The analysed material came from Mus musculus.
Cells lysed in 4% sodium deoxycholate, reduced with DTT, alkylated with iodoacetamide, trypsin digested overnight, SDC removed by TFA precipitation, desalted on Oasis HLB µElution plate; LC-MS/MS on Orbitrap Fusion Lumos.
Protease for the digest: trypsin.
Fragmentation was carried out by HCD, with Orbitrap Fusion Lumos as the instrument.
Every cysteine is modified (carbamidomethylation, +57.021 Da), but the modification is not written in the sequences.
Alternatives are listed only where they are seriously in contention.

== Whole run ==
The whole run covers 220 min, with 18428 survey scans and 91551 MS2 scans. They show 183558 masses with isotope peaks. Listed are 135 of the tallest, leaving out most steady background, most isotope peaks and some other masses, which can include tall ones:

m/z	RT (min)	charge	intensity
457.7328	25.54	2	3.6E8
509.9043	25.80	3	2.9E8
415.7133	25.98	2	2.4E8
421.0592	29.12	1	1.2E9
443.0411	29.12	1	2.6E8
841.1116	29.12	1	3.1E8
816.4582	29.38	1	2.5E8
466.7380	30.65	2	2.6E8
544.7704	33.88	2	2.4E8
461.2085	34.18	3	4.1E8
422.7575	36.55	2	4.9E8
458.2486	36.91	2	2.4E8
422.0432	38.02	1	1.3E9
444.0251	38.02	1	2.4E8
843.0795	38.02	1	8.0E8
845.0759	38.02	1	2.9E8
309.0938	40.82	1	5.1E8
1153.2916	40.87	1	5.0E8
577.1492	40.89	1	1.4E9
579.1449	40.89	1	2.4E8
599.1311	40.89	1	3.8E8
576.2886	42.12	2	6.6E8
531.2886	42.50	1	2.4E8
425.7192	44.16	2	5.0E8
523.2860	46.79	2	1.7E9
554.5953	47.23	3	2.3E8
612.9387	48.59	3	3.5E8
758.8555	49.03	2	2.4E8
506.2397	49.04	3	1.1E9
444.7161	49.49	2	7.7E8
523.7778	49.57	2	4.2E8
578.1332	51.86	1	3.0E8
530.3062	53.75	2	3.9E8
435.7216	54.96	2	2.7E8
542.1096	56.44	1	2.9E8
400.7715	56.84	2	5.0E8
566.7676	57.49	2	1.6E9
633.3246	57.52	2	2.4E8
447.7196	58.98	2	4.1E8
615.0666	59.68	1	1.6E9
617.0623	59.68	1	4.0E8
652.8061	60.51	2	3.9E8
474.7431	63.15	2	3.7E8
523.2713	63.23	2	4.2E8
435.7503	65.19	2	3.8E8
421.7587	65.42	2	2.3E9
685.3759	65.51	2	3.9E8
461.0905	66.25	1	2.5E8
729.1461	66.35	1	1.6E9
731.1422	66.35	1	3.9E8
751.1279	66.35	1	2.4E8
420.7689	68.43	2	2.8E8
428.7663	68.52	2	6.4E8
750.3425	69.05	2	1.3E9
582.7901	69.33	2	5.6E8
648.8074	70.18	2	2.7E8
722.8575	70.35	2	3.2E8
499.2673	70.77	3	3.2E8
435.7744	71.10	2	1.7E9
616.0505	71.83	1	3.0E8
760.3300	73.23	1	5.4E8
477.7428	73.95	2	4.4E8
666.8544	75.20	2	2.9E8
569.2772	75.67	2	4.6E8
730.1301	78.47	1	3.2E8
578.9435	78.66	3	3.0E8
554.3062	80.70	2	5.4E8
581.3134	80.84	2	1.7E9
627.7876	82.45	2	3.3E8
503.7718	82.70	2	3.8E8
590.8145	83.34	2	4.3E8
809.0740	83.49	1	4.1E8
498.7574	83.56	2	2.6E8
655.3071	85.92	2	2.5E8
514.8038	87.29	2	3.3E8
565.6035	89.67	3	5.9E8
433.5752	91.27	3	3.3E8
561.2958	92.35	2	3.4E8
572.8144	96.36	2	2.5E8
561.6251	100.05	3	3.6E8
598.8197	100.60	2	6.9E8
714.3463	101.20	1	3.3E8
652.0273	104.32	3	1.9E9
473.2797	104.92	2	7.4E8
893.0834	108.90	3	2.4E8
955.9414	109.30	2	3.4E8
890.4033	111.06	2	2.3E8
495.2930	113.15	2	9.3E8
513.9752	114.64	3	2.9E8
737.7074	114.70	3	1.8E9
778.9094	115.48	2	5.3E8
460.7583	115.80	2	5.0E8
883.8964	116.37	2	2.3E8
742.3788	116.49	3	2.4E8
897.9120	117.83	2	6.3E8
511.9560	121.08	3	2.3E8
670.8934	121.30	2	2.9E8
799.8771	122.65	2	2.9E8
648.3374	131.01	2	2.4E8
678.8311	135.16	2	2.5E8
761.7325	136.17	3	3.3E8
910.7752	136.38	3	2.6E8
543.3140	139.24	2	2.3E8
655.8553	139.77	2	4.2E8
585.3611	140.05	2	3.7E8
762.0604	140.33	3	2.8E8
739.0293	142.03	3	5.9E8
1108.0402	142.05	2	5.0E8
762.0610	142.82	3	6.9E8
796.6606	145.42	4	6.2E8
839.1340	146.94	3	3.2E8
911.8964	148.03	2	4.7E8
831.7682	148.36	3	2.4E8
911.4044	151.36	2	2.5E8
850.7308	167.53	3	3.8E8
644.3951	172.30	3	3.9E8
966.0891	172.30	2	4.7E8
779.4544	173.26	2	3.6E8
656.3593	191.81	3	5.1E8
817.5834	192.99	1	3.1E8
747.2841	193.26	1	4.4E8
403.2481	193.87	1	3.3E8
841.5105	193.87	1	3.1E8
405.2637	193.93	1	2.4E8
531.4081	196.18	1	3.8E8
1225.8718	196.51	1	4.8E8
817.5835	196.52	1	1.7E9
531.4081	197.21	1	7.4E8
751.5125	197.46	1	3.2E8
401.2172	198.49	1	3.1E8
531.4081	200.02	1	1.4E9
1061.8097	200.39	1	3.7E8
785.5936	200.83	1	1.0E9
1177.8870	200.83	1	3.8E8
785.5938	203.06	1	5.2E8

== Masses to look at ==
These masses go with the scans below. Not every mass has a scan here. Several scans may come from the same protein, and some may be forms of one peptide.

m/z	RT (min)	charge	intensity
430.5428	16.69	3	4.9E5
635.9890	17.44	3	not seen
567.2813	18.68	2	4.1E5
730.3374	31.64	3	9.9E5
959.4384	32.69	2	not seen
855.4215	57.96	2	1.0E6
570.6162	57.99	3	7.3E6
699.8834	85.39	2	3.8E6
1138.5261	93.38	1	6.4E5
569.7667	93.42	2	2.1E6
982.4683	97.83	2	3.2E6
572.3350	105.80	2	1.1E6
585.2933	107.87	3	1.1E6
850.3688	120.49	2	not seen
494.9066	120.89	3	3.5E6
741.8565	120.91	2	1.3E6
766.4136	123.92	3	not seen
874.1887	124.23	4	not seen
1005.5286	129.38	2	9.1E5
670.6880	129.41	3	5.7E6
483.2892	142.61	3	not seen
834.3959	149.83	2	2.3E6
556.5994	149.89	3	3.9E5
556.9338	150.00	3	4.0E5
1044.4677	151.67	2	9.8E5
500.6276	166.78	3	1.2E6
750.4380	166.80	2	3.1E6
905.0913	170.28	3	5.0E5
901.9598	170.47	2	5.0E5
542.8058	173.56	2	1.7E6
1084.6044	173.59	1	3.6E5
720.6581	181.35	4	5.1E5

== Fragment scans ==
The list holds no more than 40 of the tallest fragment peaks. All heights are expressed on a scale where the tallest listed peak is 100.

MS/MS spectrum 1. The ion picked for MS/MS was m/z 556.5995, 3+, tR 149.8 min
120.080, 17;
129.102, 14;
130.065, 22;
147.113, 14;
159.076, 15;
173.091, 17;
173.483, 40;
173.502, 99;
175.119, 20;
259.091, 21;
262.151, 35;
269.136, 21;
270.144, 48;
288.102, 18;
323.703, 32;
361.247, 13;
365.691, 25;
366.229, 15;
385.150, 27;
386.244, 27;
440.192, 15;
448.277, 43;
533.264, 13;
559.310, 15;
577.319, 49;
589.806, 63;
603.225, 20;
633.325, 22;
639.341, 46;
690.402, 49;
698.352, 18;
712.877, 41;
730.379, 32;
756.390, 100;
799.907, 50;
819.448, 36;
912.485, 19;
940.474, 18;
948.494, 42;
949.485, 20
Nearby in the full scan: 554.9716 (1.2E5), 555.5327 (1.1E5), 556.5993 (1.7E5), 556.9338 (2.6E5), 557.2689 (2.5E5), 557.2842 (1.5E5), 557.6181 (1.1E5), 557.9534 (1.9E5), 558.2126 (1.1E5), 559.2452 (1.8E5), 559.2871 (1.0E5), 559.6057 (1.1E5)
Peptide: EWSMSVEELESTIK
Probability: 0.99
From: Interferon-gamma-inducible GTPase 10 (Gm12250, Q0GUM3)
Labelled peaks:
y6	690.402
y5	577.319
y4	448.277
y8	948.494
y7	819.448
b3-H2O	385.150
y11^2	633.325
b5-H2O	603.225
y5-H2O	559.310
y1	147.113
y1-H2O	129.102
y3	361.247

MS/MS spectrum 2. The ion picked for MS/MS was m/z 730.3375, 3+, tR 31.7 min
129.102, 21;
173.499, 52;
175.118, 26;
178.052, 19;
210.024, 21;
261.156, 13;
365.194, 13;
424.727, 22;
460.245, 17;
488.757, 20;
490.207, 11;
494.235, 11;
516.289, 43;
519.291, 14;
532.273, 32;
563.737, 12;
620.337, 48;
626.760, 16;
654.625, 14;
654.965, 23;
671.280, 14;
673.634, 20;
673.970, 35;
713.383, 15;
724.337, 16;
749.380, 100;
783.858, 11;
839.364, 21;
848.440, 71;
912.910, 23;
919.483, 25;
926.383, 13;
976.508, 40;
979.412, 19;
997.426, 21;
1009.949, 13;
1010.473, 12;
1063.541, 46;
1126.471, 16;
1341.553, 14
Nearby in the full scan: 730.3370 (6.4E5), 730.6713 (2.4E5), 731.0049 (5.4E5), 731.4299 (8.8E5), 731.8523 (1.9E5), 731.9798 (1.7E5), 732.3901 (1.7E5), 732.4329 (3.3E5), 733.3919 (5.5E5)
Peptide: GIGHEESESAESGAVETTKDR
Probability: 0.99
From: Interferon-gamma-inducible GTPase 10 (Gm12250, Q0GUM3)
Labelled peaks:
y6	749.380
y7	848.440
y5	620.337
y10	1063.541
y9	976.508
y19^3 isotope	673.970
y10^2	532.273
y1	175.118
y8	919.483
y18^3 isotope	654.965
y17^2	912.910
y7^2	424.727
b10	997.426
b8	839.364
y9^2	488.757
y19^3	673.634
b10-H2O	979.412
y8^2	460.245
parent-H2O^3	724.337
b11	1126.471
b13-H2O^2	626.760
y4	519.291
b14	1341.553
y18^3	654.625
b14^2	671.280
b4	365.194
b9	926.383
y19^2	1009.949
b11^2	563.737
y15^2	783.858
b5	494.235
b10-H2O^2	490.207

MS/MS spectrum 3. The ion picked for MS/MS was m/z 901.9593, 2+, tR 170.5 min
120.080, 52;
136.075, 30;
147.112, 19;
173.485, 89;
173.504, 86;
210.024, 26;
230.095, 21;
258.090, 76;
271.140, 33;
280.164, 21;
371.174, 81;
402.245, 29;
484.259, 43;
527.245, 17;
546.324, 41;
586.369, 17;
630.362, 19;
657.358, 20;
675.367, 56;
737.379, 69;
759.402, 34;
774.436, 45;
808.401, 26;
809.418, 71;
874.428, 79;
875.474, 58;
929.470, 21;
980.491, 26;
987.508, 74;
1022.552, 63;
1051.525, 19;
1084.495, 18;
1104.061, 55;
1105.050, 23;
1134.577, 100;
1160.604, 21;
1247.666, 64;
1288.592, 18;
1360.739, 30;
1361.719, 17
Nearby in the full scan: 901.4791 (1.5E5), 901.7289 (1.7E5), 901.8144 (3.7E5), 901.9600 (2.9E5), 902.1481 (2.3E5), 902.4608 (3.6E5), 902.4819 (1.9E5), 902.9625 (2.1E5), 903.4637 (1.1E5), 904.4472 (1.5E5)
Peptide: NAPCILFIDEIDAVGR
Probability: 0.99
From: Mitochondrial inner membrane m-AAA protease component AFG3L2 (Afg3l2, Q8JZQ2)
Labelled peaks:
y10	1134.577
int(PCI)	371.174
y8	874.428
y9	987.508
y14^2	809.418
y11	1247.666
imm F	120.080
int(PCIL)	484.259
y7	759.402
y12	1360.739
y4	402.245
y6	630.362

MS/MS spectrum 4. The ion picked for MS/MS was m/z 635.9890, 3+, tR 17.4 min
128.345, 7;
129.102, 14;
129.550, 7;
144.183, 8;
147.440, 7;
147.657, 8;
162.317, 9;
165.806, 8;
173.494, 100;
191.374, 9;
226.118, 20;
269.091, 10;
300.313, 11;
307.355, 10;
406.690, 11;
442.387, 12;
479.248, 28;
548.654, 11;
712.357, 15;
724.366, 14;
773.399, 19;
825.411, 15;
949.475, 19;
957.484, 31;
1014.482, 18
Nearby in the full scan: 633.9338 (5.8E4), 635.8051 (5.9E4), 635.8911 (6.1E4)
Peptide: KEPQPSGPQPSGGAGGGGGKR
Probability: 0.60
From: Mitochondrial inner membrane m-AAA protease component AFG3L2 (Afg3l2, Q8JZQ2), if the peptide is right
Labelled peaks:
y12	957.484
y12^2	479.248
b9	949.475
y10	773.399
y17^2	712.357
b7	724.366

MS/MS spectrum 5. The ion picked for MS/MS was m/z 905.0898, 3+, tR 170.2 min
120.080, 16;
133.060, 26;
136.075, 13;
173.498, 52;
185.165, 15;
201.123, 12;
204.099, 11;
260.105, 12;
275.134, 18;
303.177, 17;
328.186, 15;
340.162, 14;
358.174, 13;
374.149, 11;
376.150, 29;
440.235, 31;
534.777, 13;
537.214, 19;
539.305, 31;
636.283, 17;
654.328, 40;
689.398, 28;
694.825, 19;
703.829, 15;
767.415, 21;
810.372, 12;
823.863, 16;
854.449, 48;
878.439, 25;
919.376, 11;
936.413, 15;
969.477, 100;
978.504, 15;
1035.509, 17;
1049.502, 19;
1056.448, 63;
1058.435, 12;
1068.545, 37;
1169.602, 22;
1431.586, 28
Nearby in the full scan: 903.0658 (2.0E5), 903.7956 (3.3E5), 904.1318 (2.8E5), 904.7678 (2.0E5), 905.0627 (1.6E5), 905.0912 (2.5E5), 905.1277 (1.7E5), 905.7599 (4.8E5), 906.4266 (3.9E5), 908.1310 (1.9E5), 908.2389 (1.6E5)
Peptide: (-17.03)-QVFDSLHMDPYDLTVDSLDVHAGR
Probability: 0.99
From: AMP deaminase 3 (Ampd3, O08739)
Labelled peaks:
y9	969.477
b9	1056.448
y8	854.449
y6	654.328
y10	1068.545
y5	539.305
y4	440.235
int(DPY)	376.150
b12	1431.586
y11	1169.602
y7	767.415
y3	303.177
imm F	120.080
int(LDV)	328.186
b3-H2O	340.162
imm Y	136.075
y10^2	534.777
b3	358.174
int(SL)	201.123
b7	810.372

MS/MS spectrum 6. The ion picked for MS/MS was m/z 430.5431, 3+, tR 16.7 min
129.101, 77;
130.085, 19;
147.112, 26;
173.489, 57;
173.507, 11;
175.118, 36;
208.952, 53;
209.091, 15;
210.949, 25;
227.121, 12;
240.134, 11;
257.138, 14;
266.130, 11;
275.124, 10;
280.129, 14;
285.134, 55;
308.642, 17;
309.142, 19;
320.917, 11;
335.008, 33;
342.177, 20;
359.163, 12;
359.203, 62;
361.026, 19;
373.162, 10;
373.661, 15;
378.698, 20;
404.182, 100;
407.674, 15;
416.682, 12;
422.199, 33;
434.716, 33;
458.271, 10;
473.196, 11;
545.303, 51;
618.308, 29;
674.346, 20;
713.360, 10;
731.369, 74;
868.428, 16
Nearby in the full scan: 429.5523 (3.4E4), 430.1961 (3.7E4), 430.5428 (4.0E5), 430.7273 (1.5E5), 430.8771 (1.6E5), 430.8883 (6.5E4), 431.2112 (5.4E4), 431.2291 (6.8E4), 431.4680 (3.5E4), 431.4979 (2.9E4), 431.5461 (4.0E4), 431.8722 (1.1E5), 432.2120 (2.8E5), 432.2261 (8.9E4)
Peptide: HFHHGESVPSR
Probability: 0.99
From: E3 ubiquitin-protein ligase CBL-B (Cblb, Q3TTA7)
Labelled peaks:
b3-H2O	404.182
y7	731.369
y3	359.203
b2	285.134
y5	545.303
y1	175.118
y8^2	434.716
b3	422.199
y3-NH3	342.177
y6	674.346
b5^2	308.642
y8	868.428
b7-H2O^2	407.674
b4^2	280.129
a2	257.138
b7^2	416.682
y7-H2O	713.360
y4	458.271
int(HH)	275.124
b6^2	373.162

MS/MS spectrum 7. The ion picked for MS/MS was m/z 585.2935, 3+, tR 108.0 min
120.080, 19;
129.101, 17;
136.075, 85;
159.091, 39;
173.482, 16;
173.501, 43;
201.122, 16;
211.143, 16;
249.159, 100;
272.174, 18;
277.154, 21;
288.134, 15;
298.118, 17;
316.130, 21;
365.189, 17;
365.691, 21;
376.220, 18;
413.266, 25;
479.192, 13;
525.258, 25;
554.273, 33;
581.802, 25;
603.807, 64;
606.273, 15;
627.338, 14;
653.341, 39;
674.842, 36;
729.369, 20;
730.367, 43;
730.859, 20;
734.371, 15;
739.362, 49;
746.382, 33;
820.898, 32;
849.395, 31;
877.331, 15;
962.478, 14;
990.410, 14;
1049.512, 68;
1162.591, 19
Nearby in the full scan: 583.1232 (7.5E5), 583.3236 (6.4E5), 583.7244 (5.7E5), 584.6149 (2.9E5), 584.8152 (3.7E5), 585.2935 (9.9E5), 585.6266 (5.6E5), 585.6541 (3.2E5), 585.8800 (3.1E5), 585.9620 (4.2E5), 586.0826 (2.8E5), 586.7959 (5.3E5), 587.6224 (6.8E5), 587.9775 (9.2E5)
Peptide: LYEWISIDKDDTGAK
Probability: 0.99
From: Phosphatidylinositol 3,4,5-trisphosphate 5-phosphatase 2 (Inppl1, Q6P549)
Labelled peaks:
a2	249.159
imm Y	136.075
y10	1049.512
y13^2	739.362
imm W	159.091
y12^2	674.842
y14^2	820.898
y8	849.395
y11^2	581.802
y10^2	525.258
int(EW)	316.130
b2	277.154
y11	1162.591
y4	376.220
y1-H2O	129.101
int(EW-H2O)	298.118
y2-NH3	201.122
int(EW-CO)	288.134
y7	734.371
y6	606.273
y9	962.478
int(YEW)	479.192

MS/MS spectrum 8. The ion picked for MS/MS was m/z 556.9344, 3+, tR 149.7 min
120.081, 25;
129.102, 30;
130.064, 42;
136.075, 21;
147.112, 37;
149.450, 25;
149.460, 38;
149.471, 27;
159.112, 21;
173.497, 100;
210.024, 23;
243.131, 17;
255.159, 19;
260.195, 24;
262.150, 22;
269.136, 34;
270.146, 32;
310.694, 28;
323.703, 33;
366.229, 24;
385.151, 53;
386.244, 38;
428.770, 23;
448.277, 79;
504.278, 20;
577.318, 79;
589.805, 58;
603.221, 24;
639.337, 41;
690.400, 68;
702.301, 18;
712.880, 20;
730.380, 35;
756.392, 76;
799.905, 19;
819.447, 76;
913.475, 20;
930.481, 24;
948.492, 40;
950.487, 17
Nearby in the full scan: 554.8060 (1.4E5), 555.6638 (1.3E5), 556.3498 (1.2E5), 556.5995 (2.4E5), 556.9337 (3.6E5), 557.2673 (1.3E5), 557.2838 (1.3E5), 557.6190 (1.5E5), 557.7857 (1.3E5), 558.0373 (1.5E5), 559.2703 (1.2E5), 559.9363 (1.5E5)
Peptide: EWSMSVEELESTIK as its M+1 isotope
Probability: 0.99
From: Interferon-gamma-inducible GTPase 10 (Gm12250, Q0GUM3)
Labelled peaks:
y4	448.277
y5	577.318
y7	819.447
y6	690.400
b3-H2O	385.151
y8	948.492
y1	147.112
y1-H2O	129.102
b5-H2O	603.221
y8-H2O	930.481
y2	260.195
b6-H2O	702.301

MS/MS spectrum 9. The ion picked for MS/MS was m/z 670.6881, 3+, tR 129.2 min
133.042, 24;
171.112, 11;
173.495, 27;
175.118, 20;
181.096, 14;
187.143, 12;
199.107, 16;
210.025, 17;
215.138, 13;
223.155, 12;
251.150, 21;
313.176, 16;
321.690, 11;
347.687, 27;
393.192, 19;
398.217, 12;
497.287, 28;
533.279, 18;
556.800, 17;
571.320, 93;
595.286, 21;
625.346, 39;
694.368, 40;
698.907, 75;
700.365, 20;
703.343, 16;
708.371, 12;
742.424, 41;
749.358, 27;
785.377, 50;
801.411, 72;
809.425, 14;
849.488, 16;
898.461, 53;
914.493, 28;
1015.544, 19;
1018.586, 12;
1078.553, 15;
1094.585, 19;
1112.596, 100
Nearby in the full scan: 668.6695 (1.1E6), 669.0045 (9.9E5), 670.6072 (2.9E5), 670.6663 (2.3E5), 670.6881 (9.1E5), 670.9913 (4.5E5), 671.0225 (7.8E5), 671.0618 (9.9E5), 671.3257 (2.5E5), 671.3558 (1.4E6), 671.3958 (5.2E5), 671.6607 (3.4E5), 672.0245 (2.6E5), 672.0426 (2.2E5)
Peptide: HIFVQCLPTITEPAIDR
Probability: 0.99
From: Interferon-gamma-inducible GTPase 10 (Gm12250, Q0GUM3)
Labelled peaks:
y10	1112.596
y5	571.320
y7	801.411
b7	898.461
b6	785.377
b5	625.346
b4	497.287
y8	914.493
imm C(cam)	133.042
b2	251.150
y6	700.365
y1	175.118
y10-H2O	1094.585
y9	1015.544
b6^2	393.192
y10^2	556.800
int(PT)	199.107
b5^2	313.176
b9-H2O	1078.553
int(PT-H2O)	181.096
int(TI)	215.138
int(TI-CO)	187.143
a2	223.155
b3	398.217
int(PT-CO)	171.112

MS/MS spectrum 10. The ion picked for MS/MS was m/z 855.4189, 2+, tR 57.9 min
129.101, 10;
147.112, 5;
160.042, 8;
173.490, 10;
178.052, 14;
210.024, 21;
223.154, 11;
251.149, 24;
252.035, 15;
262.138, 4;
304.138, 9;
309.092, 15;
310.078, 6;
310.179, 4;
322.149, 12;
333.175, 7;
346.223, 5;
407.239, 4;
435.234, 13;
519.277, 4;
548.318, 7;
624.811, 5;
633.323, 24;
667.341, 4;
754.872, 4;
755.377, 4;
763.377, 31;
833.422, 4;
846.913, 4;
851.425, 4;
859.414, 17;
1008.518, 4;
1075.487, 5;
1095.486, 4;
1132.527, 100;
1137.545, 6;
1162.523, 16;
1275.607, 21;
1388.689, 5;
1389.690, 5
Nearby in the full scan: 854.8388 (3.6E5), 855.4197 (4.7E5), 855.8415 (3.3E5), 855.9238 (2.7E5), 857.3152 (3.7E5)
Peptide: SPHLLSSEPNESVADK
Probability: 0.99
From: Interferon-gamma-inducible GTPase 10 (Gm12250, Q0GUM3)
Labelled peaks:
y14^2	763.377
y12	1275.607
y8	859.414
y11	1162.523
b4	435.234
b3	322.149
y1-H2O	129.101
b3-H2O	304.138
b5	548.318
y3	333.175
y13 isotope	1389.690
y13	1388.689
y1	147.112
y10	1075.487
y14-NH3^2 isotope	755.377
b8-H2O	833.422
y2	262.138
a4	407.239
b8	851.425
parent-NH3^2	846.913
y5	519.277
y14-NH3^2	754.872

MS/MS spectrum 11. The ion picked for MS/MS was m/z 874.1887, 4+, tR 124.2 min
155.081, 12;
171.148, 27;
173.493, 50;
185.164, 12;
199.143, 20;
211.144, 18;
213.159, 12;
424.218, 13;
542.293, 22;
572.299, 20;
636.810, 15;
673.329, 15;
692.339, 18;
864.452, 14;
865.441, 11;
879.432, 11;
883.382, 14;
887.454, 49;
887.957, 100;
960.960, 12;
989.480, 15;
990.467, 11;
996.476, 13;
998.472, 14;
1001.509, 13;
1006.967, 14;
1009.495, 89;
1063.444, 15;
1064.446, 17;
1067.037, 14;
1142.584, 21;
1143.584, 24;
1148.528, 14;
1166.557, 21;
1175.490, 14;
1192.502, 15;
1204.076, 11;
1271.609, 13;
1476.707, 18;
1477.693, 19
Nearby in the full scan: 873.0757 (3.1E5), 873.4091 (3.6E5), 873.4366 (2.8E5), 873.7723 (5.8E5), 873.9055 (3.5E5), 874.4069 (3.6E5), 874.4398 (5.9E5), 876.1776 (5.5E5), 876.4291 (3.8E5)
Peptide: GPPTASPAMSPATPLVPGATSKPGPAPYAMPEYQR as its M+1 isotope
Probability: 0.60
From: AMP deaminase 3 (Ampd3, O08739), if the peptide is right
Labelled peaks:
y19^2	1009.495
int(PGATSK)	542.293
b13	1166.557
y5	692.339
y13	1476.707
y19^3	673.329
b13-H2O	1148.528
b5	424.218
y18^2	960.960
b2	155.081

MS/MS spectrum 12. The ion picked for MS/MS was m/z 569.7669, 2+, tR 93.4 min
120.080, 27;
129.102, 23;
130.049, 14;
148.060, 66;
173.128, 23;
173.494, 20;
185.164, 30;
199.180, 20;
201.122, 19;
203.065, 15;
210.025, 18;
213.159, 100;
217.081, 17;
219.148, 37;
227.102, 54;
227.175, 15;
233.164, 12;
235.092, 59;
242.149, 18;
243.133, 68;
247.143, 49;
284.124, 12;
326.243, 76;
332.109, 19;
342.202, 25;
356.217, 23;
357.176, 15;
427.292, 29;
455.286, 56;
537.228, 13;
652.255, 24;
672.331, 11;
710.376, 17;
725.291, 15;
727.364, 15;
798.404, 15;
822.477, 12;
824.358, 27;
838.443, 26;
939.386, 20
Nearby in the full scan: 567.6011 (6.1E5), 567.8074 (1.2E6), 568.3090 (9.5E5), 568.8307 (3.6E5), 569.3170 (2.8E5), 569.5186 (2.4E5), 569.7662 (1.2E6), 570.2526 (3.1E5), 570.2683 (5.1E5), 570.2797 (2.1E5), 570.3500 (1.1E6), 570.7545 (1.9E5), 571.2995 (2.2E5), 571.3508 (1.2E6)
Peptide: VFLQDSVDSE
Probability: 0.90
From: Interferon-gamma-inducible GTPase 10 (Gm12250, Q0GUM3)
Labelled peaks:
y1	148.060
y2	235.092
b2	247.143
a2	219.148
imm F	120.080
y3-H2O	332.109
y2-H2O	217.081
int(LQD)	357.176
y1-H2O	130.049
b6-H2O	672.331

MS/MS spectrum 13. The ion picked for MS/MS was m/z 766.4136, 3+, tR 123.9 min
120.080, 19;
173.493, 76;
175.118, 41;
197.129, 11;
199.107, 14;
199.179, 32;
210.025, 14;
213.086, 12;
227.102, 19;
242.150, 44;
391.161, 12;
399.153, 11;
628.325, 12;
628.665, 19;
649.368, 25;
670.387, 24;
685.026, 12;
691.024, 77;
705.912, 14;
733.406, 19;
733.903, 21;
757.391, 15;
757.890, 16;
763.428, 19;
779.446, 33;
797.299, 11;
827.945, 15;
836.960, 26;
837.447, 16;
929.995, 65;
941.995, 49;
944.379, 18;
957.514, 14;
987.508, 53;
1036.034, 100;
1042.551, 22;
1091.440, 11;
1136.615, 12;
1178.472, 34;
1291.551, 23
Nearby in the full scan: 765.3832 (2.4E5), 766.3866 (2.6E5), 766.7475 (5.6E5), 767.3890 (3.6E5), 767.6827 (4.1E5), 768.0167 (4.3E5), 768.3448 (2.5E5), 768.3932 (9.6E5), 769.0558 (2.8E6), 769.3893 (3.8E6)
Peptide: ILPDGEDFLAVQTSQGVPVRR
Probability: 0.90
From: Phosphatidylinositol 3,4,5-trisphosphate 5-phosphatase 2 (Inppl1, Q6P549)
Labelled peaks:
y19^2	1036.034
y19^3	691.024
y17^2	929.995
y18^2	987.508
y1	175.118
y14^2	779.446
a2	199.179
y15^2	836.960
y12^2	649.368
imm F	120.080
y15-H2O^2	827.945
y13^2	705.912
int(PDGE)	399.153
Further peaks fit a co-eluting peptide: LQISFFCSSQCR (2+), giving b2 242.150, y6 797.299, y8 1091.440, y9 1178.472, y10 1291.551

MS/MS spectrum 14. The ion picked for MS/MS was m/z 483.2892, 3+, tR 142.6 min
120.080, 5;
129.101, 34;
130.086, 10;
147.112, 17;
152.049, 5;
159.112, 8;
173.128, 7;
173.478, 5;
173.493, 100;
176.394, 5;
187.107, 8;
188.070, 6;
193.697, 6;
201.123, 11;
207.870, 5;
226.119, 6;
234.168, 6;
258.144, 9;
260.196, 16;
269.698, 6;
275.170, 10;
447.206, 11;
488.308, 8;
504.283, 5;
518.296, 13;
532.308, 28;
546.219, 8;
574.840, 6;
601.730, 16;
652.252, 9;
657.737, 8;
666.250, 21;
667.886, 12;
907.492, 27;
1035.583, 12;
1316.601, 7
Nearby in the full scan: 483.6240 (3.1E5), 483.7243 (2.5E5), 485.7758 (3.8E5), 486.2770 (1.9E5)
Peptide: LSVLKDFLSGIQK
Probability: 0.99
From: Phosphatidylinositol 3,4,5-trisphosphate 5-phosphatase 2 (Inppl1, Q6P549)
Labelled peaks:
y1-H2O	129.101
y5	532.308
y8	907.492
y1	147.112
y9^2	518.296
y12^2	667.886
y9	1035.583
b2	201.123
y2	275.170
y1-NH3	130.086
y2-NH3	258.144
a2	173.128
y10^2	574.840
int(LKDF)	504.283
imm F	120.080

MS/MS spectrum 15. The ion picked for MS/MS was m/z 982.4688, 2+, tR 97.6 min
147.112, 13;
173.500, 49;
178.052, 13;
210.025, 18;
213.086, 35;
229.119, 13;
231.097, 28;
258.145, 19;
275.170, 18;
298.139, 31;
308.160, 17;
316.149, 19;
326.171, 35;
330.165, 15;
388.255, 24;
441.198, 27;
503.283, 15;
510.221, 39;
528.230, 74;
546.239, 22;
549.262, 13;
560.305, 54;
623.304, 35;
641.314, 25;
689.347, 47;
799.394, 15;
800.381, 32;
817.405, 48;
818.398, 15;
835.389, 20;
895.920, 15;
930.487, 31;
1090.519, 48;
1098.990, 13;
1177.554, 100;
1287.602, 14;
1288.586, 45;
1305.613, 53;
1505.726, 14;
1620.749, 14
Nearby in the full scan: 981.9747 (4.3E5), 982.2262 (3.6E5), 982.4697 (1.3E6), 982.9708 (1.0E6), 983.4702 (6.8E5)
Peptide: ETIDSIQSCIQEGDIQK
Probability: 0.99
From: Interferon-gamma-inducible GTPase 10 (Gm12250, Q0GUM3)
Labelled peaks:
y10	1177.554
b5-H2O	528.230
y5	560.305
y11	1305.613
y9	1090.519
y7	817.405
y6	689.347
y11-NH3	1288.586
b2-H2O	213.086
b3-H2O	326.171
y7-NH3	800.381
int(IDS-H2O)	298.139
y8	930.487
b2	231.097
b4-H2O	441.198
b6-H2O	641.314
y3	388.255
b5	546.239
int(IDS)	316.149
y2-NH3	258.145
y2	275.170
y4	503.283
int(TID)	330.165
y7-H2O	799.394
y13	1505.726
y14	1620.749
y11-H2O	1287.602
y1	147.112
int(ID)	229.119

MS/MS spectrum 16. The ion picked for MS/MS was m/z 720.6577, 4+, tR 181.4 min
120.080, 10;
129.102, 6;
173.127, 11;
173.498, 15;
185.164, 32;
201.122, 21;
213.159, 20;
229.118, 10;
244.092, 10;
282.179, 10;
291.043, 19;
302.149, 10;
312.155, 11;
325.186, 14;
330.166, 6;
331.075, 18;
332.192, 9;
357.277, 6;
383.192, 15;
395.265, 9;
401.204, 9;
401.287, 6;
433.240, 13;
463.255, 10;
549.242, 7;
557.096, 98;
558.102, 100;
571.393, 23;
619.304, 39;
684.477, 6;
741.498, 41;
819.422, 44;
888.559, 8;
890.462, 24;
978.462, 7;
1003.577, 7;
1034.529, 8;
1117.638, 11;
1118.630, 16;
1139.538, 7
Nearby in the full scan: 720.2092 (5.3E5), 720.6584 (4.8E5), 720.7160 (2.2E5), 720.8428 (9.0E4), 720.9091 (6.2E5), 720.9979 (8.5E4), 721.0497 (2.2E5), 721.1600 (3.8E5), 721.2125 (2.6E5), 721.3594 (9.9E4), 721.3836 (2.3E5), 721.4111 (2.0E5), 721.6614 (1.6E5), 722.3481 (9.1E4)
Peptide: VISIINAALTDIEKAPLNIAVTGETGAGK
Probability: 0.60
From: Interferon-gamma-inducible GTPase 10 (Gm12250, Q0GUM3), if the peptide is right
Labelled peaks:
y9	819.422
y7	619.304
a2	185.164
y10	890.462
b2	213.159
int(PLN)	325.186
y5	433.240
int(LTD-H2O)	312.155
b3-H2O	282.179
y9-H2O^2	401.204
b4-H2O	395.265
y4	332.192
int(LTD)	330.166
y1-H2O	129.102

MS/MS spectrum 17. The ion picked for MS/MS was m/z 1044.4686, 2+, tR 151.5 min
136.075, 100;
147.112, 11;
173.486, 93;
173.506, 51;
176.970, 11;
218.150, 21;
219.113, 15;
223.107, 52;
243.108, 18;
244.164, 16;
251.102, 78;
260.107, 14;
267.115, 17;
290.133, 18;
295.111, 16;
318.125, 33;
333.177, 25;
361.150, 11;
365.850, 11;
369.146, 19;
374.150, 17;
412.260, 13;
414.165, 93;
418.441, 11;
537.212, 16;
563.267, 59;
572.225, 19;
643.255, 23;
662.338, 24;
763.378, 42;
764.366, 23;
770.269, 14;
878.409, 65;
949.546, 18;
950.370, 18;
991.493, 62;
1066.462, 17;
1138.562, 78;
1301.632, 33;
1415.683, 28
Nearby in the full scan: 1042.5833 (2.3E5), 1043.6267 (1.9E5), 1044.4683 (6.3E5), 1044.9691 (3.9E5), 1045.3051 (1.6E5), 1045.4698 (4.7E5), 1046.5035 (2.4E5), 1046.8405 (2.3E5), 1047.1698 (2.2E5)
Peptide: SYYMQNYFLDTVTEDAK
Probability: 0.99
From: Interferon-gamma-inducible GTPase 10 (Gm12250, Q0GUM3)
Labelled peaks:
imm Y	136.075
b3	414.165
y10	1138.562
b2	251.102
y8	878.409
y9	991.493
y5	563.267
a2	223.107
y7	763.378
y11	1301.632
y12	1415.683
y3	333.177
y6	662.338
y2	218.150
int(QN)	243.108
b7	950.370
int(YM-CO)	267.115
int(MQN)	374.150
int(YMQN)	537.212
int(YM)	295.111
int(MQ)	260.107
y1	147.112

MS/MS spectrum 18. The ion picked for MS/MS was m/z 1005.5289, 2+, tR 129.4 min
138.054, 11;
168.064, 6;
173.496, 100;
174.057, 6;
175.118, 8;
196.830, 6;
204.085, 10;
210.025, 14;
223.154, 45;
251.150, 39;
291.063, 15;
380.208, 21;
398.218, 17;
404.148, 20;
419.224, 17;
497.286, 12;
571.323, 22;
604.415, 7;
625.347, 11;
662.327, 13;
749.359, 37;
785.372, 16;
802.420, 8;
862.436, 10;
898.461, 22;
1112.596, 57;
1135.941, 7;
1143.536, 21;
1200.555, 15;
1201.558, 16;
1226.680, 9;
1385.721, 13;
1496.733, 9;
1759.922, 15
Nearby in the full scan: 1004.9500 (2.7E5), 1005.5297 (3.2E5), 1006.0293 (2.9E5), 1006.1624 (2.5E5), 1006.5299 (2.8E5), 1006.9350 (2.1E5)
The same neutral mass as scan 9, at another charge and at about the same time. The peaks in common include that scan's b3, b4, b5, b6, b7, y1, y5 and y10.
Peptide: HIFVQCLPTITEPAIDR
Probability: 0.99
From: Interferon-gamma-inducible GTPase 10 (Gm12250, Q0GUM3)
Labelled peaks:
y10	1112.596
a2	223.154
b2	251.150
b7	898.461
y5	571.323
b3-H2O	380.208
b3	398.218
b6	785.372
y15	1759.922
y12	1385.721
b4	497.286
b5	625.347
y13-NH3	1496.733
y1	175.118

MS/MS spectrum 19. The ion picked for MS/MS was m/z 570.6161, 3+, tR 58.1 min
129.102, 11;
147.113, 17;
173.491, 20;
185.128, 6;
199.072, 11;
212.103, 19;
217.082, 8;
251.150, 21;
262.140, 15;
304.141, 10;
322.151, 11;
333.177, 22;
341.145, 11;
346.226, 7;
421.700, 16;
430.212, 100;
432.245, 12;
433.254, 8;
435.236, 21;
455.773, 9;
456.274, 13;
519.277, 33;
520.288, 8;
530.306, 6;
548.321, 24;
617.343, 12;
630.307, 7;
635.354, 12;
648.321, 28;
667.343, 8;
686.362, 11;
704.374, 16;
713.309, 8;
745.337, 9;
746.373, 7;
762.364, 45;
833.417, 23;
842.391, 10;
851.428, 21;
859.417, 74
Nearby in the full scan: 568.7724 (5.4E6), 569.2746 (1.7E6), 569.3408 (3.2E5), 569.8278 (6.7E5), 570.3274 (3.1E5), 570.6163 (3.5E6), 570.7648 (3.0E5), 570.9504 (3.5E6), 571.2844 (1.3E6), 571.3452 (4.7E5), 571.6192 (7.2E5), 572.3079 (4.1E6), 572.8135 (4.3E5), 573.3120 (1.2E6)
Same neutral mass as scan 10, in a different charge state and at about the same time. The peaks in common include scan 10's b4, b5, b8, y1, y2, y3, y5 and y8.
Peptide: SPHLLSSEPNESVADK
Probability: 0.99
From: Interferon-gamma-inducible GTPase 10 (Gm12250, Q0GUM3)
Labelled peaks:
y8^2	430.212
y8	859.417
y7	762.364
y5	519.277
y6	648.321
b5	548.321
b8-H2O	833.417
y3	333.177
b8	851.428
int(HL)	251.150
b4	435.236
int(PN)	212.103
y1	147.113
b7-H2O	704.374
y8-NH3^2	421.700
y2	262.140
b6	635.354
y4	432.245
b6-H2O	617.343
b3	322.151
int(EPN)	341.145
y1-H2O	129.102
int(SE-H2O)	199.072
b3-H2O	304.141
y8-NH3	842.391
y7-NH3	745.337
int(SE)	217.082
y6-H2O	630.307
b5-H2O	530.306

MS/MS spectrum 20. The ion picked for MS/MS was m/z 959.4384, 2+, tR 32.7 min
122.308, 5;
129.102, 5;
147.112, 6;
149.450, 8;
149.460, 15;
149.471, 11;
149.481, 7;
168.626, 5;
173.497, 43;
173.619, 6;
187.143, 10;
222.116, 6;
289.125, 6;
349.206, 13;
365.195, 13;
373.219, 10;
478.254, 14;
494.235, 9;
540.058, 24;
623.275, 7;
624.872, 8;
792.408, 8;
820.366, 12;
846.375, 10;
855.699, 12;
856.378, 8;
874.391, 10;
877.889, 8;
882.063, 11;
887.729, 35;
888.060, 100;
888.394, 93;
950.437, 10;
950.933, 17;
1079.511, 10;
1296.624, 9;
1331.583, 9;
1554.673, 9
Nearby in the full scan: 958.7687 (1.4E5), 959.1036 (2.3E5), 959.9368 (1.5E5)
Against scan 2, the neutral mass is about 271.13 Da lighter. The peaks in common include scan 2's b4 and b5. Shifted by that mass, divided by the ion's charge: that scan's y5 to 349.206 (y3 here), y6 to 478.254 (y4 here), y10 to 792.408 (y8 here), y19^2 to 874.391 (y17^2 here).
Peptide: GIGHEESESAESGAVETTK
Probability: 0.99
From: Interferon-gamma-inducible GTPase 10 (Gm12250, Q0GUM3)
Labelled peaks:
parent-NH3^2	950.933
y4	478.254
b4	365.195
y3	349.206
y11	1079.511
parent-H2O^2	950.437
y17^2	874.391
b5	494.235
y8	792.408
b6	623.275
y1	147.112
y1-H2O	129.102

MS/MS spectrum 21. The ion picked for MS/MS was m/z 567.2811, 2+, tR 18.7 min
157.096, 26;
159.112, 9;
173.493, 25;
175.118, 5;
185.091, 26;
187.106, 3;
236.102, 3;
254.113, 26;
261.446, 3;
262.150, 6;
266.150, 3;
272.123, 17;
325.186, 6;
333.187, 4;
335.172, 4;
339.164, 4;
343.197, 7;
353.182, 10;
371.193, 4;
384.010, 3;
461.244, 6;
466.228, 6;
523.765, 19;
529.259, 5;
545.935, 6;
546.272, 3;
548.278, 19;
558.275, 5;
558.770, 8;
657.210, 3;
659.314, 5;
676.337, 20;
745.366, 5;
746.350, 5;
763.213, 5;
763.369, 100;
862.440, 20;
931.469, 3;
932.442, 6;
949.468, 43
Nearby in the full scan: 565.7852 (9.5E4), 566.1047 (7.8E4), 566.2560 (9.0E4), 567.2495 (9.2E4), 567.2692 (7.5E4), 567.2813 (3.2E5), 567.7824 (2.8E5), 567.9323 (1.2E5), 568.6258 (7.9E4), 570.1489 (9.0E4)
Peptide: SPSVSQSQASR
Probability: 0.99
From: Activity-dependent neuroprotector homeobox protein (Adnp, Q9Z103)
Labelled peaks:
y7	763.369
y9	949.468
a2	157.096
b2	185.091
b3-H2O	254.113
y8	862.440
y6	676.337
y10^2	523.765
y5	548.278
b3	272.123
b4-H2O	353.182
int(SV-CO)	159.112
parent-NH3^2	558.770
a4	343.197
y2	262.150
y9-H2O^2	466.228
y9-NH3	932.442
y4	461.244
y6-NH3	659.314
parent-H2O^2	558.275
y7-NH3	746.350
y7-H2O	745.366
y1	175.118
y3	333.187
b4	371.193
y9-H2O	931.469
int(SV)	187.106

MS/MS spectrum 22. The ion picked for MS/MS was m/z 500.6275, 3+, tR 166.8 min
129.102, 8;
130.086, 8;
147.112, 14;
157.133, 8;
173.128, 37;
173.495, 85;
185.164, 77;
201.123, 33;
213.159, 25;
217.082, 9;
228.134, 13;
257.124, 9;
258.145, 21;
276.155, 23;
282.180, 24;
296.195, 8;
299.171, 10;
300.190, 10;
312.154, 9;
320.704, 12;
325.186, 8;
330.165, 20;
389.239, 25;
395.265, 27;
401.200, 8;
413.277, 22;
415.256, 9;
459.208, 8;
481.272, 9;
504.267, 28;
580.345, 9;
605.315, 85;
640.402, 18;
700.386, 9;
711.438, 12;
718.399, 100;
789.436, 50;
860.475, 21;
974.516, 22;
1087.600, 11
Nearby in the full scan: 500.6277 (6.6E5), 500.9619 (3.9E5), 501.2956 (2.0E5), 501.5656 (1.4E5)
Peptide: VISIINAALTDIEK
Probability: 0.99
From: Interferon-gamma-inducible GTPase 10 (Gm12250, Q0GUM3)
Labelled peaks:
y6	718.399
y5	605.315
a2	185.164
y7	789.436
int(IS-CO)	173.128
int(IS)	201.123
y4	504.267
b4-H2O	395.265
y3	389.239
b2	213.159
b3-H2O	282.180
y2	276.155
y9	974.516
b4	413.277
y8	860.475
y2-H2O	258.145
int(LTD)	330.165
b6	640.402
y1	147.112
int(IN)	228.134
b7	711.438
y10	1087.600
b3	300.190
int(INA)	299.171
y6-H2O	700.386
int(LTD-H2O)	312.154
int(NAA)	257.124
int(TD)	217.082
int(TDIE)	459.208
y1-NH3	130.086
y1-H2O	129.102
int(ALTD)	401.200

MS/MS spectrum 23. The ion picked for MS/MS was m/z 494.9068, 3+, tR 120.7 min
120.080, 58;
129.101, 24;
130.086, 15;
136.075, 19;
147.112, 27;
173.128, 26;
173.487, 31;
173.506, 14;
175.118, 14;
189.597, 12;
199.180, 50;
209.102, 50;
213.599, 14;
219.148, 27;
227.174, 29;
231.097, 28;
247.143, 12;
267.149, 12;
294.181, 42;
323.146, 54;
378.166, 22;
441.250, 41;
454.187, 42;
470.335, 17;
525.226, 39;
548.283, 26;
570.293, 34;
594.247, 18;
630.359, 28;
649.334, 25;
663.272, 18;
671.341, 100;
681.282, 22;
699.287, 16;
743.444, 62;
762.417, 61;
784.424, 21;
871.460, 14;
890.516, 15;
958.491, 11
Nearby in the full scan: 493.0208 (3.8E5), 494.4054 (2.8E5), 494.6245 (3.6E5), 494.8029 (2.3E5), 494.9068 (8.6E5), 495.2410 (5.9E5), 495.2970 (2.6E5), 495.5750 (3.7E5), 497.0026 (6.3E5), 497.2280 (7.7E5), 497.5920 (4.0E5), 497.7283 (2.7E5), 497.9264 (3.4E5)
Peptide: AHNMASSLTEFFK
Probability: 0.99
From: Interferon-gamma-inducible GTPase 10 (Gm12250, Q0GUM3)
Labelled peaks:
y5	671.341
imm F	120.080
b3	323.146
b2	209.102
b4	454.187
y2	294.181
y3	441.250
b5	525.226
y4	570.293
int(TE)	231.097
y1	147.112
y1-H2O	129.101
b7-H2O	681.282
int(TEF)	378.166
y6	784.424
b6-H2O	594.247
b7	699.287
y1-NH3	130.086
y7	871.460
y8	958.491

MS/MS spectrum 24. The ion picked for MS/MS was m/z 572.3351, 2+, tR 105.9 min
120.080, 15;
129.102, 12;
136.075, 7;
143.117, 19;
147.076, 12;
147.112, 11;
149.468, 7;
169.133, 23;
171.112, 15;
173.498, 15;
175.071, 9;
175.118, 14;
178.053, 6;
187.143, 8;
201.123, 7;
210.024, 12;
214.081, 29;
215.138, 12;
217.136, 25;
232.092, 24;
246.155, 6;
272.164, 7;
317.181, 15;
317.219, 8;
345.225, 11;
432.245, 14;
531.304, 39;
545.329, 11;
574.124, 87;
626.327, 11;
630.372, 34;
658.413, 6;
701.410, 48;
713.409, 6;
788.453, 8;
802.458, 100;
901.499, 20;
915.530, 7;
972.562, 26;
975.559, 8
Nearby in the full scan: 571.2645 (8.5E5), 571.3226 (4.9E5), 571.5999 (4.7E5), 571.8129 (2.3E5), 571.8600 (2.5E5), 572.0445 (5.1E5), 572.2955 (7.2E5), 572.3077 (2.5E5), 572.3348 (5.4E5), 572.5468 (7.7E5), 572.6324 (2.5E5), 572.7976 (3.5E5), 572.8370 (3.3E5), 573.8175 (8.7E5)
Peptide: KEVEEVILGK
Probability: 0.90
From: Zinc finger protein 408 (Zfp408, H7BX78)
Labelled peaks:
y1-H2O	129.102
y1	147.112
y3	317.219
y6	658.413

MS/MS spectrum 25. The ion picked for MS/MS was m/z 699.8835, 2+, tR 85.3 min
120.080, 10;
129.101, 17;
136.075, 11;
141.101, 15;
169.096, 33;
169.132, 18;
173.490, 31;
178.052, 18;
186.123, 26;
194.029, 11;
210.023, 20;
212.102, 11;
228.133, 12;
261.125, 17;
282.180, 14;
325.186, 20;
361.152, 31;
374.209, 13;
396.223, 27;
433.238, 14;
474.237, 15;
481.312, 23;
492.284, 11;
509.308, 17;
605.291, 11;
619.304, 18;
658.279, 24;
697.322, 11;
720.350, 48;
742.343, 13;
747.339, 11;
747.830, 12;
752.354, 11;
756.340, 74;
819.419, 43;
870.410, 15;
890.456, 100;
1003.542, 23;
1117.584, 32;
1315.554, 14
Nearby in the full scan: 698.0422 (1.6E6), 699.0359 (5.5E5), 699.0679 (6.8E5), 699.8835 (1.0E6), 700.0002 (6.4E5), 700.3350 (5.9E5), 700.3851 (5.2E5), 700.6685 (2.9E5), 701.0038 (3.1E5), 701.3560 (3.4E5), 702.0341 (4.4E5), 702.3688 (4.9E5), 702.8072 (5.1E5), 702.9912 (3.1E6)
Peptide: APLNIAVTGETGAGK
Probability: 0.99
From: Interferon-gamma-inducible GTPase 10 (Gm12250, Q0GUM3)
Labelled peaks:
y10	890.456
y8	720.350
y9	819.419
b2	169.096
y12	1117.584
b4	396.223
y2-H2O	186.123
a5	481.312
y11	1003.542
int(PLN)	325.186
y7	619.304
b5	509.308
y1-H2O	129.101
a2	141.101
y5	433.238
b3	282.180
int(LN)	228.133
b5-NH3	492.284
Further peaks fit a co-eluting peptide: NVM(+15.99)LLPVGSADDGAHSQNEK (3+), giving b3 361.152, b4 474.237, y5 605.291, y6 742.343, y8 870.410, y13 1315.554

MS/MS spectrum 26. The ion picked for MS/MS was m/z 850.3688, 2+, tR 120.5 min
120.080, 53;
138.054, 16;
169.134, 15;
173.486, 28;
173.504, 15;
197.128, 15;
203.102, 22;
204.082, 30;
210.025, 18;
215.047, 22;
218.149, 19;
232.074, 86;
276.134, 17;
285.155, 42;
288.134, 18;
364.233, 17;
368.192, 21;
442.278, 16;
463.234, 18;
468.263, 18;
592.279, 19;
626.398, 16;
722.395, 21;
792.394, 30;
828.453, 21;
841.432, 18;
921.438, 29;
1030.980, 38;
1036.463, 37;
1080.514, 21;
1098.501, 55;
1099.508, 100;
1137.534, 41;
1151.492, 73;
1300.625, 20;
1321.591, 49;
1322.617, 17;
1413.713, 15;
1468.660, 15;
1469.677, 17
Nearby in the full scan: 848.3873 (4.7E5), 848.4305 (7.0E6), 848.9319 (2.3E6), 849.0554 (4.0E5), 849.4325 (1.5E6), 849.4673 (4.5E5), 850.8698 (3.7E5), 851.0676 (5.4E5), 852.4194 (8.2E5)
Peptide: ACFGLDDESLENMAK
Probability: 0.99
From: Interferon-gamma-inducible GTPase 10 (Gm12250, Q0GUM3)
Labelled peaks:
b2	232.074
y10	1151.492
imm F	120.080
y12	1321.591
y9	1036.463
a2	204.082
y7	792.394
y8	921.438
y5	592.279
y2	218.149
y4	463.234
y13	1468.660

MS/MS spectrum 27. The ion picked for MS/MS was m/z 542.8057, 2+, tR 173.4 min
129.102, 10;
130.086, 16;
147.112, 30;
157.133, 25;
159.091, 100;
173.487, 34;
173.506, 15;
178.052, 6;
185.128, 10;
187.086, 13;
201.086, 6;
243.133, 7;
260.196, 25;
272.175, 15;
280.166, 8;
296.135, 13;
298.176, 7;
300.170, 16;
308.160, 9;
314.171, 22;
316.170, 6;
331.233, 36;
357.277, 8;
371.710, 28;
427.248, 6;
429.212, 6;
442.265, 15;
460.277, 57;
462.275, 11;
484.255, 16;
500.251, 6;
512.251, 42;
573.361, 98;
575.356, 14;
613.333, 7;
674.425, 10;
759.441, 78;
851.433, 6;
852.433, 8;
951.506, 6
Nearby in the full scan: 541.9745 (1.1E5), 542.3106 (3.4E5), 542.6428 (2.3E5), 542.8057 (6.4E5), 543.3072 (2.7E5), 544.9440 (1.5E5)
Peptide: (-17.03)-QTIWLEALK
Probability: 0.99
From: Interferon-gamma-inducible GTPase 10 (Gm12250, Q0GUM3)
Labelled peaks:
imm W	159.091
y5	573.361
y6	759.441
y4	460.277
b4	512.251
y3	331.233
y1	147.112
y6-NH3^2	371.710
int(AL-CO)	157.133
y2	260.196
int(LEA)	314.171
int(IW)	300.170
a4	484.255
y1-NH3	130.086
y4-H2O	442.265
int(IW-CO)	272.175
int(AL)	185.128
y1-H2O	129.102
b3-H2O	308.160
int(LE)	243.133
a3	298.176
int(WLE)	429.212
int(WLEA)	500.251
int(EA)	201.086

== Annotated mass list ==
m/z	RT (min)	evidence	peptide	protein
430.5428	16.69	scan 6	HFHHGESVPSR	Cblb
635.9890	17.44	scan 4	KEPQPSGPQPSGGAGGGGGKR (uncertain)	Afg3l2, if the peptide is right
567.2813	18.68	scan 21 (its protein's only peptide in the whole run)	SPSVSQSQASR	Adnp (rests on one peptide)
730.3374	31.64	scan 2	GIGHEESESAESGAVETTKDR	Gm12250
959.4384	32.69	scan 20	GIGHEESESAESGAVETTK	Gm12250
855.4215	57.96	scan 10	SPHLLSSEPNESVADK	Gm12250
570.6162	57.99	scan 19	SPHLLSSEPNESVADK	Gm12250
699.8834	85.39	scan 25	APLNIAVTGETGAGK	Gm12250
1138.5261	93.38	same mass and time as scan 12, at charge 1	VFLQDSVDSE	Gm12250
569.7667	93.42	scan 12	VFLQDSVDSE	Gm12250
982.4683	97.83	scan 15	ETIDSIQSCIQEGDIQK	Gm12250
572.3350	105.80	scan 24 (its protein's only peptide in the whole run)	KEVEEVILGK	Zfp408 (rests on one peptide)
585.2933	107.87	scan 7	LYEWISIDKDDTGAK	Inppl1
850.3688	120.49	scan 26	ACFGLDDESLENMAK	Gm12250
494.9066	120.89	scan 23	AHNMASSLTEFFK	Gm12250
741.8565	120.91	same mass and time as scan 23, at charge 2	AHNMASSLTEFFK	Gm12250
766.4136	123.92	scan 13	ILPDGEDFLAVQTSQGVPVRR	Inppl1
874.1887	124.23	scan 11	GPPTASPAMSPATPLVPGATSKPGPAPYAMPEYQR as its M+1 isotope (uncertain)	Ampd3, if the peptide is right
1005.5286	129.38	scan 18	HIFVQCLPTITEPAIDR	Gm12250
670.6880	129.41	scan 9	HIFVQCLPTITEPAIDR	Gm12250
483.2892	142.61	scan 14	LSVLKDFLSGIQK	Inppl1
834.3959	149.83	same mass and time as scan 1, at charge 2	EWSMSVEELESTIK	Gm12250
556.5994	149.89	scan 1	EWSMSVEELESTIK	Gm12250
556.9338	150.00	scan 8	EWSMSVEELESTIK as its M+1 isotope	Gm12250
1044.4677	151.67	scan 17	SYYMQNYFLDTVTEDAK	Gm12250
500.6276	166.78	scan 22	VISIINAALTDIEK	Gm12250
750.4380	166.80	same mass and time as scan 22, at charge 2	VISIINAALTDIEK	Gm12250
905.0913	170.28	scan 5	(-17.03)-QVFDSLHMDPYDLTVDSLDVHAGR	Ampd3
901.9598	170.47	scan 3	NAPCILFIDEIDAVGR	Afg3l2
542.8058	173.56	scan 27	(-17.03)-QTIWLEALK	Gm12250
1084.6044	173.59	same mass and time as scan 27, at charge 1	(-17.03)-QTIWLEALK	Gm12250
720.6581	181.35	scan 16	VISIINAALTDIEKAPLNIAVTGETGAGK (uncertain)	Gm12250, if the peptide is right

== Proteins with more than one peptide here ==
- Scans 1, 2, 8, 9, 10, 12, 15, 17, 18, 19, 20, 22, 23, 25, 26 and 27: 13 peptides of Interferon-gamma-inducible GTPase 10 (Gm12250, Q0GUM3). These scans cover residues 12-24, 36-81, 90-110, 256-272, 279-287, 316-360, 385-401 and 408-417 of its 417 residues. Scan 16 may belong here too.
- Scans 7, 13 and 14: 3 peptides of Phosphatidylinositol 3,4,5-trisphosphate 5-phosphatase 2 (Inppl1, Q6P549). These scans cover residues 71-91, 268-280 and 886-900 of its 1257 residues.